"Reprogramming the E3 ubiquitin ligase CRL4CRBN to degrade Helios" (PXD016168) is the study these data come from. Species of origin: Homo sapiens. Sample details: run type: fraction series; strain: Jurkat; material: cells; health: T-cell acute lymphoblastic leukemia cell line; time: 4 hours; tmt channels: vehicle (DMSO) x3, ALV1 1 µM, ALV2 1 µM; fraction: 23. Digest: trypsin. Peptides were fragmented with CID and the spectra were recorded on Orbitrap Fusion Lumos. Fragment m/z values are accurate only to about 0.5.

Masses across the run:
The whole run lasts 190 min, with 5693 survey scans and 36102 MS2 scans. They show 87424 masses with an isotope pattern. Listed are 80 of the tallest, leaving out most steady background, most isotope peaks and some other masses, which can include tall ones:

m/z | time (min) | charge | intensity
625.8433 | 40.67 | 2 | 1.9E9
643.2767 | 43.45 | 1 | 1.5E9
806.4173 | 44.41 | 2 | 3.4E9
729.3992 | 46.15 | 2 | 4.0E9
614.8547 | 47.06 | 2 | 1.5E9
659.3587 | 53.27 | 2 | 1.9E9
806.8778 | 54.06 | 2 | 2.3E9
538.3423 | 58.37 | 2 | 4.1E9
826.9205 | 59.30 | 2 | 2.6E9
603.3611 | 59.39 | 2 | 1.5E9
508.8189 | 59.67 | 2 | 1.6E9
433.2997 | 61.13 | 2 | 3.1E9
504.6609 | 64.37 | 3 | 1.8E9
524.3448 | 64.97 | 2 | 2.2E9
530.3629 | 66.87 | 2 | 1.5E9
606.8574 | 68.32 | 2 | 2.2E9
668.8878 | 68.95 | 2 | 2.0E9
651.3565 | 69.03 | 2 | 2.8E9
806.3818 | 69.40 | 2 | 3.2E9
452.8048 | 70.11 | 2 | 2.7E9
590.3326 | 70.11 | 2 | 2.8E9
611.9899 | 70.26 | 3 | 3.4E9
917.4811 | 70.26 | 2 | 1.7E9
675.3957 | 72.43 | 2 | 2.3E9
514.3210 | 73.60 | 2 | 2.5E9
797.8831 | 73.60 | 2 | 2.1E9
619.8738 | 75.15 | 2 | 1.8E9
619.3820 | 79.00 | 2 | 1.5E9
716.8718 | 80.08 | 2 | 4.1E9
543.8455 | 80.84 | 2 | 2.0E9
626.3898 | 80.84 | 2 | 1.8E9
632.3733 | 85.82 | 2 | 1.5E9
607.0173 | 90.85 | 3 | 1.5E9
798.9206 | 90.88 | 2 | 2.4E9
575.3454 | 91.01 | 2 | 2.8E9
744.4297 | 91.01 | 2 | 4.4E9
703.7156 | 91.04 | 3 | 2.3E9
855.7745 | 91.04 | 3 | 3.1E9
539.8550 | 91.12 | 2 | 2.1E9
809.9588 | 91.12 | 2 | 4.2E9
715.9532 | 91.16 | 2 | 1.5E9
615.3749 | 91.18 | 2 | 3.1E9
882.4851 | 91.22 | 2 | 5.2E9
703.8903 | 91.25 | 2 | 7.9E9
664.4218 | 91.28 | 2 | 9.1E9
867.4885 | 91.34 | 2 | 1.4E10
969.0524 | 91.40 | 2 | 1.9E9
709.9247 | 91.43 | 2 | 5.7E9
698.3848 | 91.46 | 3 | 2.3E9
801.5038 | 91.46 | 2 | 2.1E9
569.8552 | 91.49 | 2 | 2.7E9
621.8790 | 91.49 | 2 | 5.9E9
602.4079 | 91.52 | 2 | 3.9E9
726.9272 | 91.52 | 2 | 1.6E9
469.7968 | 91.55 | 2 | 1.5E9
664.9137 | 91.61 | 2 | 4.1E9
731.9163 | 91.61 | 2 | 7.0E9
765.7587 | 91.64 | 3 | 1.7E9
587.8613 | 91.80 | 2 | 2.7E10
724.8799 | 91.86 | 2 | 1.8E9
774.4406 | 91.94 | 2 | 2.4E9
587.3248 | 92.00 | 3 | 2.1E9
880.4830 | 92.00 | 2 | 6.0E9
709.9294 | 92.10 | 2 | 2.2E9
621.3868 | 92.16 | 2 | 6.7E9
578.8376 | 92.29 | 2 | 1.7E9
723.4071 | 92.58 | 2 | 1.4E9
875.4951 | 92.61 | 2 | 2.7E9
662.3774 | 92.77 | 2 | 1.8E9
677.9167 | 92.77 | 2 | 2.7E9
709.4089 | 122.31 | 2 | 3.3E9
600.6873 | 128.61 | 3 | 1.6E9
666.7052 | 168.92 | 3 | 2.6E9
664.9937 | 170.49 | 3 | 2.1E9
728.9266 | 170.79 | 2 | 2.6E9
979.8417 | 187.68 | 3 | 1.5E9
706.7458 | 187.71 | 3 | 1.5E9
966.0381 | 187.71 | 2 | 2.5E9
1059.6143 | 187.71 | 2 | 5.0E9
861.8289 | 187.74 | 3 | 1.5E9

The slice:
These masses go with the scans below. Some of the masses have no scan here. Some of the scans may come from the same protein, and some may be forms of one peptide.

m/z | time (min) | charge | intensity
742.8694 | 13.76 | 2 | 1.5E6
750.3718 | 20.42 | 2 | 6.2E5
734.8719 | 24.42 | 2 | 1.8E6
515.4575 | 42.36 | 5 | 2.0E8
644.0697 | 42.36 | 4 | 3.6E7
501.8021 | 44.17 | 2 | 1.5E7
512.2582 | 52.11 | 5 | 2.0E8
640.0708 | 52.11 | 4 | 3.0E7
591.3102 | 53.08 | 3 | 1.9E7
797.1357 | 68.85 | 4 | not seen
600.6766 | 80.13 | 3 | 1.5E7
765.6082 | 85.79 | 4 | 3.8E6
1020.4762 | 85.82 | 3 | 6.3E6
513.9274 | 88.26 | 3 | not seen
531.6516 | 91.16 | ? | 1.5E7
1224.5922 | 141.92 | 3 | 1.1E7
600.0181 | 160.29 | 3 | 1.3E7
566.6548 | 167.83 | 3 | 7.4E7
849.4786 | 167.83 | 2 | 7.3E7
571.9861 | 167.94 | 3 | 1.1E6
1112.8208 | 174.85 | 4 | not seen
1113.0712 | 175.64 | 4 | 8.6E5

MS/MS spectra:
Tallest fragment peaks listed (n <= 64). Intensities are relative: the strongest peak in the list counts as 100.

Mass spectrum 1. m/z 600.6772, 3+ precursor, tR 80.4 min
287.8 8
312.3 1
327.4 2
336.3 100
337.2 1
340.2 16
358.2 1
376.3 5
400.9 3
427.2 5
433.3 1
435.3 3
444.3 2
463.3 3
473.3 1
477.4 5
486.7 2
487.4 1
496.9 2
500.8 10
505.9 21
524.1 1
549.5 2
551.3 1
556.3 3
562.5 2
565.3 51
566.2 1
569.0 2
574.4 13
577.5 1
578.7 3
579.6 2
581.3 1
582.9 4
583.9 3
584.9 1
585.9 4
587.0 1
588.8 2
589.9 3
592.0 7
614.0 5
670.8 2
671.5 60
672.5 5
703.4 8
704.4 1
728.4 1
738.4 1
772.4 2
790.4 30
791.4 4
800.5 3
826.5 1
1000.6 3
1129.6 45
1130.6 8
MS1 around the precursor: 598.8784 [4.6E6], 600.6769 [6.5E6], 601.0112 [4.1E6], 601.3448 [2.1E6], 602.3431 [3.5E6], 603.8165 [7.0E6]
Proposed sequence: [TMT6plex]-TADSVSPLEPPTK[TMT6plex] 99%
From: Synergin gamma (SYNRG, Q9UMZ2)
Matched peaks:
287.8 y3^2
336.3 y4^2
376.3 y1
400.9 y5^2
435.3 b7-H2O^2
444.3 b7^2
477.4 y2
496.9 y7-H2O^2
500.8 b8^2
505.9 y7^2
549.5 y8^2
565.3 b9^2
574.4 y3
589.9 y9-H2O^2
614.0 b10^2
671.5 y4
672.5 y4 iso1
703.4 b5
704.4 b5 iso1
772.4 b6-H2O
790.4 b6
791.4 b6 iso1
800.5 y5
1000.6 b8
1129.6 b9
1130.6 b9 iso1

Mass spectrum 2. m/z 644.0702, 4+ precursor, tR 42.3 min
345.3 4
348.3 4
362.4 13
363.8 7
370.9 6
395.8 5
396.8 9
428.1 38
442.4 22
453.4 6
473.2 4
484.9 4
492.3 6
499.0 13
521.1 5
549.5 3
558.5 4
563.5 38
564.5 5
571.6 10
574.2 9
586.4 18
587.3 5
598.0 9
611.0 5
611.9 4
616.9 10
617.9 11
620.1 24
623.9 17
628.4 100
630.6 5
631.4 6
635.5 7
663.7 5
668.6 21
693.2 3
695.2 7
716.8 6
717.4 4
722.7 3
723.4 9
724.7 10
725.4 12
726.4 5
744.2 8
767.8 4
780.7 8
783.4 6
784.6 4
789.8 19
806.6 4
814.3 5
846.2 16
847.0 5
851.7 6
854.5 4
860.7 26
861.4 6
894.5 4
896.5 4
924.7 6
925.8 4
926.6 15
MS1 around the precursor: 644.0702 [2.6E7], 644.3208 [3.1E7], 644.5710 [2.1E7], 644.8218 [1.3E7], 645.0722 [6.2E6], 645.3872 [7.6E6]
Proposed sequence: [TMT6plex]-DAGLHC[Carbamidomethyl]LELGHTGEAGPHAM[Oxidation]VR 99%
From: Phosphoribosylformylglycinamidine synthase (PFAS, O15067)
Matched peaks:
345.3 b1
362.4 b5^2
428.1 y8^2
442.4 b6^2
473.2 b3
499.0 b7^2
563.5 b8^2
571.6 y11^2
574.2 b14^3
586.4 b4
587.3 b4 iso1
598.0 b15^3
616.9 b16^3
617.9 y17^3
620.1 b9^2
668.6 y13^2
723.4 b5
783.4 y7
784.6 y7 iso1
789.8 y15^2
846.2 y16^2
854.5 y8
860.7 b14^2

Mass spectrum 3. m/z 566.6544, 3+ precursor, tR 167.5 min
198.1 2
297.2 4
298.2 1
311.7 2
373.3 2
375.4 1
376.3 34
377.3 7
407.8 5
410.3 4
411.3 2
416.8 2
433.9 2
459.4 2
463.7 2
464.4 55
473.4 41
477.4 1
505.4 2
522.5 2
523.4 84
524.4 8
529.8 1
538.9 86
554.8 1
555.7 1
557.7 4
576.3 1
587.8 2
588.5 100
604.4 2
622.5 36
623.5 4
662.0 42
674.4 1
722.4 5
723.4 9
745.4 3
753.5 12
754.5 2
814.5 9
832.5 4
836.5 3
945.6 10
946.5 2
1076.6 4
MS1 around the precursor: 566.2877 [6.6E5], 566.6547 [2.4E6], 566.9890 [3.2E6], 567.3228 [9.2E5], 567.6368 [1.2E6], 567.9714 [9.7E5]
Proposed sequence: [TMT6plex]-C[Carbamidomethyl]GNIASIMVFK[TMT6plex] 99%
From: Serine/threonine-protein phosphatase 6 catalytic subunit (PPP6C, O00743)
Matched peaks:
376.3 y1
407.8 b6-H2O^2
464.4 b7-H2O^2
473.4 b7^2
523.4 y2
524.4 y2 iso1
538.9 b8^2
588.5 b9^2
604.4 y3-H2O
622.5 y3
623.5 y3 iso1
662.0 b10^2
674.4 b4
745.4 b5
753.5 y4
754.5 y4 iso1
814.5 b6-H2O
832.5 b6
945.6 b7
946.5 b7 iso1
1076.6 b8

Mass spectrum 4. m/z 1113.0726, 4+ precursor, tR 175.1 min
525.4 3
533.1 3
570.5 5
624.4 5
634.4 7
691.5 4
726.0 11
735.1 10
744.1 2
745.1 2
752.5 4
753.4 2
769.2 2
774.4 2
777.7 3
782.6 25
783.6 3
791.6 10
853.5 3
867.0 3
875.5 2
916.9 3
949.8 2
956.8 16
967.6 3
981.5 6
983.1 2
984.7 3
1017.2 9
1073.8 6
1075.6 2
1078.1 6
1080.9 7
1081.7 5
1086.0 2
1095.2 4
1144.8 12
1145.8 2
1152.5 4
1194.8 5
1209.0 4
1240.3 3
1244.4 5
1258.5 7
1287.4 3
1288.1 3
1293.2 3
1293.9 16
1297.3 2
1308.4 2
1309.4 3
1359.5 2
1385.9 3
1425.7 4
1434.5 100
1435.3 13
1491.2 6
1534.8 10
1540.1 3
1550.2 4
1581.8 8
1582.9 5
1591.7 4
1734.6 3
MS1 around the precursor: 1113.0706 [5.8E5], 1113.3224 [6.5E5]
Proposed sequence: [TMT6plex]-SAHVQTQTGQNSIPALAQVAAIAETDESAESEGVIDSHK[TMT6plex] picked at isotope +1 90% / [TMT6plex]-SAHVQTQTGQNSIPALAQ[Deamidated]VAAIAETDESAESEGVIDSHK[TMT6plex] 10%
Deamidation and a 13C precursor both add about 1 Da.
From: Isoform 4 of cAMP-responsive element modulator (CREM, Q03060-2) (or a close relative)
Matched peaks, taking the likeliest candidate:
525.4 b3
570.5 b9^2
624.4 b4
634.4 b10^2
691.5 b11^2
726.0 b12-H2O^2
735.1 b12^2
752.5 b5
753.4 b5 iso1
782.6 b13-H2O^2
791.6 b13^2
853.5 b6
956.8 y26^3
984.7 y7
1144.8 y20^2
1244.4 b23^2
1293.9 y23^2
1359.5 b25^2
1385.9 y25^2
1434.5 y26^2
1534.8 y28^2
1581.8 b13
1582.9 b13 iso1
1734.6 y32^2

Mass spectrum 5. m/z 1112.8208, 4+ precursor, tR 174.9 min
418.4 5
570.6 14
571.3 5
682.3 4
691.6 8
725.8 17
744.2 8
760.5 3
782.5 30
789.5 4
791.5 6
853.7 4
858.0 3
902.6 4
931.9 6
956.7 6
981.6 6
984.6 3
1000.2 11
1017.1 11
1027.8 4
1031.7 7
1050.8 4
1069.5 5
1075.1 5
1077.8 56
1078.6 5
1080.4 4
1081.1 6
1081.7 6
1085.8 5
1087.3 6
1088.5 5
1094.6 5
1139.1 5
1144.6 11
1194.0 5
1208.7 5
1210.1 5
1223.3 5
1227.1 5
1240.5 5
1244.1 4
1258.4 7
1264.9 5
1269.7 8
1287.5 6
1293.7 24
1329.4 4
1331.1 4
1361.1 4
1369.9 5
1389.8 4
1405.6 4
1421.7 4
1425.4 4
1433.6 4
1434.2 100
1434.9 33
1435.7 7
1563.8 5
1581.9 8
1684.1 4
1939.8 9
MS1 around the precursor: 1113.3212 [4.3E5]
Proposed sequence: [TMT6plex]-SAHVQTQTGQNSIPALAQVAAIAETDESAESEGVIDSHK[TMT6plex] 90%
From: Isoform 4 of cAMP-responsive element modulator (CREM, Q03060-2) (or a close relative)
Matched peaks:
570.6 b9^2
691.6 b11^2
725.8 b12-H2O^2
744.2 y12^2
782.5 b13-H2O^2
791.5 b13^2
984.6 y7
1017.1 y17^2
1031.7 b18^2
1081.1 b19^2
1144.6 y20^2
1208.7 b22^2
1258.4 y22^2
1293.7 y23^2
1434.2 y26^2
1563.8 b13-H2O
1581.9 b13
1684.1 y31^2

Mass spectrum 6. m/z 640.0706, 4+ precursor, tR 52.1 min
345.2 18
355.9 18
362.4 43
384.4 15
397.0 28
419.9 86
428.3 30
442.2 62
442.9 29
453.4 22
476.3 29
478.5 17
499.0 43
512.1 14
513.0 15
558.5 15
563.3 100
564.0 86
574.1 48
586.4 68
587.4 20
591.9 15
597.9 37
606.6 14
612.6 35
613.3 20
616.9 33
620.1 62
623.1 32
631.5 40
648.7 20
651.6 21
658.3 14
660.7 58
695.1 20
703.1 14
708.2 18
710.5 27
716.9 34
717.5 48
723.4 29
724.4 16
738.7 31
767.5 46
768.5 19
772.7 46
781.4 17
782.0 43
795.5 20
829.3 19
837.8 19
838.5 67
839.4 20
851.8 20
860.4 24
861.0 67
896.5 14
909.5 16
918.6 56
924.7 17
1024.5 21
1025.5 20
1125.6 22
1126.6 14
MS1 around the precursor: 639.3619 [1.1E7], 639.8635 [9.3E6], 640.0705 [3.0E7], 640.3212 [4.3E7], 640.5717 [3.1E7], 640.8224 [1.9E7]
Compared with scan 2, this peptide measures about 16.00 Da lighter. Recurring here: that scan's b5^2, b6^2, b7^2, b9^2, b14^2, b14^3, b15^3 and b16^3. Shifted by that mass, divided by the ion's charge: scan 2's y7 to 767.5, y8 to 838.5, y8^2 to 419.9, y13^2 to 660.7, y15^2 to 781.4.
Proposed sequence: [TMT6plex]-DAGLHC[Carbamidomethyl]LELGHTGEAGPHAMVR 99%
From: Phosphoribosylformylglycinamidine synthase (PFAS, O15067)
Matched peaks:
345.2 b1
355.9 y6^2
362.4 b5^2
384.4 y7^2
419.9 y8^2
442.2 b6^2
476.3 y4
478.5 y14^3 or b11^3
499.0 b7^2
513.0 y10^2
563.3 y11^2 or b8^2
574.1 b14^3
586.4 b4
587.4 b4 iso1
597.9 b15^3
612.6 y17^3
613.3 y5
616.9 b16^3
620.1 b9^2
648.7 b10^2
658.3 y18^3
660.7 y13^2
710.5 y6
716.9 y14^2 or b11^2
723.4 b5
724.4 b5 iso1
738.7 y21^3
767.5 y7
768.5 y7 iso1
781.4 y15^2
837.8 y16^2
838.5 y8
839.4 y8 iso1
860.4 b14^2
924.7 b16^2
1024.5 y10
1125.6 y11 or b8

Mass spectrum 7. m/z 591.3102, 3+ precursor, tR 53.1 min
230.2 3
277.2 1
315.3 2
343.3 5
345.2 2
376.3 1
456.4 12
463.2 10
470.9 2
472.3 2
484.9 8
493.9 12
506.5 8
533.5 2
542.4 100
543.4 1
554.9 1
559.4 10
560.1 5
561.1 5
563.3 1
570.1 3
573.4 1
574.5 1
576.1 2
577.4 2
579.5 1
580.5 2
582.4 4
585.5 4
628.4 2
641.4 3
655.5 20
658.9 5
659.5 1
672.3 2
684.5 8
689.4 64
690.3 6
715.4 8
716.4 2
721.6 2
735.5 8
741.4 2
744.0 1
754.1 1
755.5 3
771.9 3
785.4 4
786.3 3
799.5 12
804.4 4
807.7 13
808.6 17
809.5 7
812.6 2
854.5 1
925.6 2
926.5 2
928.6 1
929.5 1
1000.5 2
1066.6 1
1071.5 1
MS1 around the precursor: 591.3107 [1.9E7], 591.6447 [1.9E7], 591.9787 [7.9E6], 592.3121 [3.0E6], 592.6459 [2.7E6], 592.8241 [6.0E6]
Proposed sequence: [TMT6plex]-ILPMAGRDPEC[Carbamidomethyl]QR 99%
From: RNA polymerase-associated protein LEO1 (LEO1, Q8WVC0)
Matched peaks:
343.3 b1
456.4 b2
463.2 y3
484.9 b7^2
542.4 b8^2
585.5 prec-H2O^3
655.5 b10^2
658.9 y11^2
684.5 b4
689.4 y5
690.3 y5 iso1
715.4 y12^2
735.5 b11^2
755.5 b5
799.5 b12^2
804.4 y6

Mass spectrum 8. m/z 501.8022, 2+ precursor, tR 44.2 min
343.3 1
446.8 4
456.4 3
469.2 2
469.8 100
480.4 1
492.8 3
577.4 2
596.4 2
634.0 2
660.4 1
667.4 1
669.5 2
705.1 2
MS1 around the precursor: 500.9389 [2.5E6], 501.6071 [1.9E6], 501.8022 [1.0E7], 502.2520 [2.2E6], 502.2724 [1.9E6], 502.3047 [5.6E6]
Proposed sequence: [TMT6plex]-ILPM[Oxidation]AGR 90%
From: RNA polymerase-associated protein LEO1 (LEO1, Q8WVC0)
Matched peaks:
456.4 b2
492.8 prec-H2O^2

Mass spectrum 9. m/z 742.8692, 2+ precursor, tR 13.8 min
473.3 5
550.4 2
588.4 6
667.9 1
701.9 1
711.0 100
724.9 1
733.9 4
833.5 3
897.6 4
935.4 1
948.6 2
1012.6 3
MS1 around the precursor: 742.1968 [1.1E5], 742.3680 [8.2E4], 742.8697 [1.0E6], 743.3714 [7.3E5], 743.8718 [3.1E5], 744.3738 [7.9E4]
Proposed sequence: [TMT6plex]-GADDAM[Oxidation]ESSK[TMT6plex] 85%
From: Atlastin-3 (ATL3, Q6DD88)
Matched peaks:
473.3 b3
550.4 y3
588.4 b4
733.9 prec-H2O^2
897.6 y6
935.4 b7
1012.6 y7

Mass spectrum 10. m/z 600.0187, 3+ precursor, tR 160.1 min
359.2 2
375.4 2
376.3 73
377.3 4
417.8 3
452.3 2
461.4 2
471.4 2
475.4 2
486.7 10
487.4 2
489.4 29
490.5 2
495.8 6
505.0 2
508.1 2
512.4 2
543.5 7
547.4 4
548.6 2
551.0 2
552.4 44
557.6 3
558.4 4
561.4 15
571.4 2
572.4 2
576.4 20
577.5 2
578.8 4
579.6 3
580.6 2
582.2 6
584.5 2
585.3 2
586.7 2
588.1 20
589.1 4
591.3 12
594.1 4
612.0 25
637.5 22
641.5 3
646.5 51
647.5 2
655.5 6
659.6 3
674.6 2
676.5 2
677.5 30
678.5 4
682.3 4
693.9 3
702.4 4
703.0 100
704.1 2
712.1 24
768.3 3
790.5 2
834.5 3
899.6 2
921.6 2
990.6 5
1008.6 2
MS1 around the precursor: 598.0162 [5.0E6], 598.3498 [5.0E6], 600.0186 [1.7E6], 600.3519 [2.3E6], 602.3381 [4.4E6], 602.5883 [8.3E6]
Proposed sequence: [TMT6plex]-MSVSSLSSITSLK[TMT6plex] 99%
From: DNA repair and recombination protein RAD54-like (RAD54L, Q92698)
Matched peaks:
376.3 y1
377.3 y1 iso1
417.8 b6^2
461.4 b7^2
489.4 y2
490.5 y2 iso1
547.4 b3
552.4 b9-H2O^2
558.4 y3-H2O
561.4 b9^2
576.4 y3
577.5 y3 iso1
612.0 b10^2
646.5 b11-H2O^2
655.5 b11^2
659.6 y4-H2O
677.5 y4
678.5 y4 iso1
703.0 b12-H2O^2
712.1 b12^2
834.5 b6
921.6 b7
990.6 b8-H2O
1008.6 b8

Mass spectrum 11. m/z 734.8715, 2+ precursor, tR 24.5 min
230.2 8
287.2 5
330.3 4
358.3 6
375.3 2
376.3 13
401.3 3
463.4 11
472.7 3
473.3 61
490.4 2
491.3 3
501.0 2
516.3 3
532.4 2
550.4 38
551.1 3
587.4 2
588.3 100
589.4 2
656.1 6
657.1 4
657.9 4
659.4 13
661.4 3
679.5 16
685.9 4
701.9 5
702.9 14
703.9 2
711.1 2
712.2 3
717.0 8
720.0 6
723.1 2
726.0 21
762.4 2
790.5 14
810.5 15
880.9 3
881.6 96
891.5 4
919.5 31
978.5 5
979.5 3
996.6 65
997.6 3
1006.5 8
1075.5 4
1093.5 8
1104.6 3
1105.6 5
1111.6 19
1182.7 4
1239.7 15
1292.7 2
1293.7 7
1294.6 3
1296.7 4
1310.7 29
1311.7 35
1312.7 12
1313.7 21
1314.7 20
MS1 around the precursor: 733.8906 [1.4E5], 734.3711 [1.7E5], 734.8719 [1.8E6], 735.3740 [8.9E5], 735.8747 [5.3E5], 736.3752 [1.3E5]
Relative to scan 9, this peptide measures about 16.00 Da lighter. Recurring here: that scan's b3, b4 and y3. Moved by the same mass: that scan's b7 to 919.5, y6 to 881.6, y7 to 996.6.
Proposed sequence: [TMT6plex]-GADDAMESSK[TMT6plex] 99%
From: Atlastin-3 (ATL3, Q6DD88)
Matched peaks:
287.2 b1
330.3 a2
358.3 b2
376.3 y1
463.4 y2
473.3 b3
532.4 y3-H2O
550.4 y3
588.3 b4
589.4 b4 iso1
659.4 b5
661.4 y4-H2O
679.5 y4
726.0 prec-H2O^2
762.4 a6
790.5 b6
810.5 y5
881.6 y6
891.5 a7
919.5 b7
996.6 y7
997.6 y7 iso1
1006.5 b8
1075.5 b9-H2O
1093.5 b9
1111.6 y8
1182.7 y9

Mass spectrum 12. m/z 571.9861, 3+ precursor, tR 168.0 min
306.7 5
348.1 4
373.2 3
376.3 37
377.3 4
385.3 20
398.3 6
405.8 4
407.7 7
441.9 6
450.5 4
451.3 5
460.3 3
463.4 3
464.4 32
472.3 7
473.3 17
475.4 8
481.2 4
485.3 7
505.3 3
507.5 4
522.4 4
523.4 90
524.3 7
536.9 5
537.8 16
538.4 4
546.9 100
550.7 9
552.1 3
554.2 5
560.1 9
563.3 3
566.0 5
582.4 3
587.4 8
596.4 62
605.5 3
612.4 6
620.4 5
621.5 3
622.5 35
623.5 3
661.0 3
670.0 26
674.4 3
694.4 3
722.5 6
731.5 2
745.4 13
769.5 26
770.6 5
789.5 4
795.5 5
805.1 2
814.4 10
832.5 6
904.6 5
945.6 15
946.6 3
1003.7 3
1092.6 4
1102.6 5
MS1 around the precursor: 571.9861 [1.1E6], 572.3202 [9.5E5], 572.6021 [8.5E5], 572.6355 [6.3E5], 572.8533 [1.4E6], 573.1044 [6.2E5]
Relative to scan 3, this peptide measures about 16.00 Da heavier. Recurring here: that scan's b4, b5, b6, b7, b7^2, y1, y2 and y3. Shifted by that mass, divided by the ion's charge: that scan's b8 to 1092.6, b8^2 to 546.9, b9^2 to 596.4, b10^2 to 670.0, y4 to 769.5.
Proposed sequence: [TMT6plex]-C[Carbamidomethyl]GNIASIM[Oxidation]VFK[TMT6plex] 99%
From: Serine/threonine-protein phosphatase 6 catalytic subunit (PPP6C, O00743)
Matched peaks:
373.2 b5^2
376.3 y1
377.3 y1 iso1
385.3 y4^2
441.9 y5^2
464.4 b7-H2O^2
473.3 b7^2
485.3 y6^2
523.4 y2
524.3 y2 iso1
537.8 b8-H2O^2
546.9 b8^2
587.4 b9-H2O^2
596.4 b9^2
605.5 y3-NH3
622.5 y3
623.5 y3 iso1
670.0 b10^2
674.4 b4
745.4 b5
769.5 y4
770.6 y4 iso1
814.4 b6-H2O
832.5 b6
945.6 b7
946.6 b7 iso1
1092.6 b8

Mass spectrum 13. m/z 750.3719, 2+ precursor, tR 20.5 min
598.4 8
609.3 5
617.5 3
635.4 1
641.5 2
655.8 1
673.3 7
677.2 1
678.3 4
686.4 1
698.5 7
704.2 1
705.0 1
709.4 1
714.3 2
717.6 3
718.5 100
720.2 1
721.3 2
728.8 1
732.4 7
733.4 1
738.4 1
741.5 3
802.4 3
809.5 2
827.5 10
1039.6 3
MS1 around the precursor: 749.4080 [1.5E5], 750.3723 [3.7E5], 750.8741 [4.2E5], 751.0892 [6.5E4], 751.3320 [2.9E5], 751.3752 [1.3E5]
Proposed sequence: [Acetyl]-M[Oxidation]DRPDEGPPAK[TMT6plex] 99%
From: Testis-specific Y-encoded-like protein 2 (TSPYL2, Q9H2G4)
Matched peaks:
598.4 y9^2
641.5 y4
673.3 b5
698.5 y5
741.5 prec-H2O^2
802.4 b6
827.5 y6
1039.6 y8

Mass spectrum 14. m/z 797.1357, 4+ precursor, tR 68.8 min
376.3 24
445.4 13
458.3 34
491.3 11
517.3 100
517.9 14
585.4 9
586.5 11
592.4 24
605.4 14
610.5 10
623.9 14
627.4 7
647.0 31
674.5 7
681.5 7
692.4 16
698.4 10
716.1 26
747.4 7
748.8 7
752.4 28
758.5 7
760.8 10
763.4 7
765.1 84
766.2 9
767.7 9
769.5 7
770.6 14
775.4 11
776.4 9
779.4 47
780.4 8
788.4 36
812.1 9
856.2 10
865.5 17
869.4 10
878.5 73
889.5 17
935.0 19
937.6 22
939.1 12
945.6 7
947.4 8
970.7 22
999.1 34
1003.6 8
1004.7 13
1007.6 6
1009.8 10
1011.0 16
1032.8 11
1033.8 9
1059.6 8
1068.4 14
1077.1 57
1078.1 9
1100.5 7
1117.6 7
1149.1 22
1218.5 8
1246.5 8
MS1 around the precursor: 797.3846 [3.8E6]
Proposed sequence: [TMT6plex]-QIRPPPDGSDC[Carbamidomethyl]TSDLAGWNHC[Carbamidomethyl]TDK[TMT6plex] 99%
From: DNA repair and recombination protein RAD54-like (RAD54L, Q92698)
Matched peaks:
376.3 y1
445.4 y5^2
491.3 y2
517.3 b7^2
592.4 y3
610.5 b3-NH3
623.9 y8^2
627.4 b3
647.0 b10^2
716.1 y10^2
752.4 y4
812.1 b13-H2O^2 or b20^3
869.4 b14-H2O^2
878.5 b14^2
889.5 y5
935.0 b15^2
937.6 b23^3 or y23-H2O^3
947.4 y14^2
970.7 b16^2
999.1 b17^2
1003.6 y6
1077.1 y17^2
1149.1 b19^2
1246.5 y8

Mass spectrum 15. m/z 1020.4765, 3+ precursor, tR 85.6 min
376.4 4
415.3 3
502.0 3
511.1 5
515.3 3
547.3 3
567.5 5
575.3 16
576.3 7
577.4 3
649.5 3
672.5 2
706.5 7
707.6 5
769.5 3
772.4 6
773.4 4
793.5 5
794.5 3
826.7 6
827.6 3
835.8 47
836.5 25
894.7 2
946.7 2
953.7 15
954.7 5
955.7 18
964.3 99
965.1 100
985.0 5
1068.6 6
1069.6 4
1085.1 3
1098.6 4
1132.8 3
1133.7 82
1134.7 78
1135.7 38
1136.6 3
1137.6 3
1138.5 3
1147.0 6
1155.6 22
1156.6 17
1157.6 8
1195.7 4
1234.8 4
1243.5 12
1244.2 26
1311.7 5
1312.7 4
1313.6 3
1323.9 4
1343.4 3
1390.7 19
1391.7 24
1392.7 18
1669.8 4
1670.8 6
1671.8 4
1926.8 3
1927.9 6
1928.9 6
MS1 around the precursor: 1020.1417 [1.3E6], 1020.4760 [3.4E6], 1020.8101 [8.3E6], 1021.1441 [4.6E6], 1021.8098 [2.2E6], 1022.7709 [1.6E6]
Proposed sequence: [TMT6plex]-GQC[Carbamidomethyl]PPPPGLPC[Carbamidomethyl]PC[Carbamidomethyl]TGVSDC[Carbamidomethyl]SGGTDK[TMT6plex] 99%
From: CD320 antigen (CD320, Q9NPF0)
Matched peaks:
376.4 y1
415.3 b2
547.3 a3
575.3 b3
576.3 b3 iso1
649.5 y4
672.5 b4
706.5 y5
769.5 b5
793.5 y6
794.5 y6 iso1
835.8 y14^2
955.7 y16-NH3^2
964.3 y16^2
1068.6 y8
1069.6 y8 iso1
1133.7 b9
1155.6 y9
1156.6 y9 iso1
1243.5 y22^2
1311.7 y11
1312.7 y11 iso1
1390.7 b11
1669.8 y14
1926.8 y16

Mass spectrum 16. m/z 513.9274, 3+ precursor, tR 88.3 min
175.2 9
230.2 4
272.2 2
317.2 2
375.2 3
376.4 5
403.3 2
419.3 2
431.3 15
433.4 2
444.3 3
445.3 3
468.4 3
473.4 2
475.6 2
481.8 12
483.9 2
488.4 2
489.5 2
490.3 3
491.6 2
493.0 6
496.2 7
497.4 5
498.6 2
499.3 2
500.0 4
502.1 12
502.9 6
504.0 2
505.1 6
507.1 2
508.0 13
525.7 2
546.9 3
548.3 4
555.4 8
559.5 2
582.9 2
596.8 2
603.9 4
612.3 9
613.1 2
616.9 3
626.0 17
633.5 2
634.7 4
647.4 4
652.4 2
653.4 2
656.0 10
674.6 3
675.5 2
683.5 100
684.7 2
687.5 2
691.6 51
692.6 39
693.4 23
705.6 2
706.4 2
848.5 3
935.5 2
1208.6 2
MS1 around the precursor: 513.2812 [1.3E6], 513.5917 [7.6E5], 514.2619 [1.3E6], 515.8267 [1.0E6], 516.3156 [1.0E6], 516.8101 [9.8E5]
Proposed sequence: [TMT6plex]-SSSNSRSGSR[Deamidated]ER 75% / [TMT6plex]-SSSN[Deamidated]SRSGSRER 5%
The fragments leave the site open.
From: Guanine nucleotide-binding protein-like 1 (GNL1, P36915)
Matched peaks, taking the likeliest candidate:
175.2 y1
376.4 a2
444.3 y3-NH3
473.4 b3-H2O
508.0 prec-H2O^3
548.3 y4
612.3 y11^2
683.5 b11^2

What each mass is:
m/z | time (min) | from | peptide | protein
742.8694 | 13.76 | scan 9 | [TMT6plex]-GADDAM[Oxidation]ESSK[TMT6plex] | ATL3
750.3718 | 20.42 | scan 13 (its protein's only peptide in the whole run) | [Acetyl]-M[Oxidation]DRPDEGPPAK[TMT6plex] | TSPYL2 (rests on one peptide)
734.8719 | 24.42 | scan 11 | [TMT6plex]-GADDAMESSK[TMT6plex] | ATL3
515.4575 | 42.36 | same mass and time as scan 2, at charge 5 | [TMT6plex]-DAGLHC[Carbamidomethyl]LELGHTGEAGPHAM[Oxidation]VR | PFAS
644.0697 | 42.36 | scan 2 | [TMT6plex]-DAGLHC[Carbamidomethyl]LELGHTGEAGPHAM[Oxidation]VR | PFAS
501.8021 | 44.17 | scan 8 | [TMT6plex]-ILPM[Oxidation]AGR | LEO1
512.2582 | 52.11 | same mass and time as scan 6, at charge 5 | [TMT6plex]-DAGLHC[Carbamidomethyl]LELGHTGEAGPHAMVR | PFAS
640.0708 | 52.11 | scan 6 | [TMT6plex]-DAGLHC[Carbamidomethyl]LELGHTGEAGPHAMVR | PFAS
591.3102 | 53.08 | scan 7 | [TMT6plex]-ILPMAGRDPEC[Carbamidomethyl]QR | LEO1
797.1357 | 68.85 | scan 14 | [TMT6plex]-QIRPPPDGSDC[Carbamidomethyl]TSDLAGWNHC[Carbamidomethyl]TDK[TMT6plex] | RAD54L
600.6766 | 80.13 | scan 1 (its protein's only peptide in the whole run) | [TMT6plex]-TADSVSPLEPPTK[TMT6plex] | SYNRG (rests on one peptide)
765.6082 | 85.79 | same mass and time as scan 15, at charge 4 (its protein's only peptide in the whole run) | [TMT6plex]-GQC[Carbamidomethyl]PPPPGLPC[Carbamidomethyl]PC[Carbamidomethyl]TGVSDC[Carbamidomethyl]SGGTDK[TMT6plex] | CD320 (rests on one peptide)
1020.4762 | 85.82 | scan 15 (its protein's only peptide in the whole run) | [TMT6plex]-GQC[Carbamidomethyl]PPPPGLPC[Carbamidomethyl]PC[Carbamidomethyl]TGVSDC[Carbamidomethyl]SGGTDK[TMT6plex] | CD320 (rests on one peptide)
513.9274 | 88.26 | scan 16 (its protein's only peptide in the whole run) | [TMT6plex]-SSSNSRSGSR[Deamidated]ER (site uncertain) | GNL1 (rests on one peptide)
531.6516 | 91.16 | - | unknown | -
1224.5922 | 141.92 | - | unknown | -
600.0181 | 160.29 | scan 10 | [TMT6plex]-MSVSSLSSITSLK[TMT6plex] | RAD54L
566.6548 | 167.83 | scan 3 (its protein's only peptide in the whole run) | [TMT6plex]-C[Carbamidomethyl]GNIASIMVFK[TMT6plex] | PPP6C (rests on one peptide)
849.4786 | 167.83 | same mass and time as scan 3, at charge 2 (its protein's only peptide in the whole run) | [TMT6plex]-C[Carbamidomethyl]GNIASIMVFK[TMT6plex] | PPP6C (rests on one peptide)
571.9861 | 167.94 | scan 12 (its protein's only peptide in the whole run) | [TMT6plex]-C[Carbamidomethyl]GNIASIM[Oxidation]VFK[TMT6plex] | PPP6C (rests on one peptide)
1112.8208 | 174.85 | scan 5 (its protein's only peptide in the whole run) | [TMT6plex]-SAHVQTQTGQNSIPALAQVAAIAETDESAESEGVIDSHK[TMT6plex] | CREM (or a close relative) (rests on one peptide)
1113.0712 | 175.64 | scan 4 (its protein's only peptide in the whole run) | [TMT6plex]-SAHVQTQTGQNSIPALAQVAAIAETDESAESEGVIDSHK[TMT6plex] picked at isotope +1 | CREM (or a close relative) (rests on one peptide)

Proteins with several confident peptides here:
- Scans 7 and 8: 2 peptides of RNA polymerase-associated protein LEO1 (LEO1, Q8WVC0). These scans cover residues 520-532 of its 666 residues.
- Scans 10 and 14: 2 peptides of DNA repair and recombination protein RAD54-like (RAD54L, Q92698). These scans cover residues 442-454 and 689-712 of its 747 residues.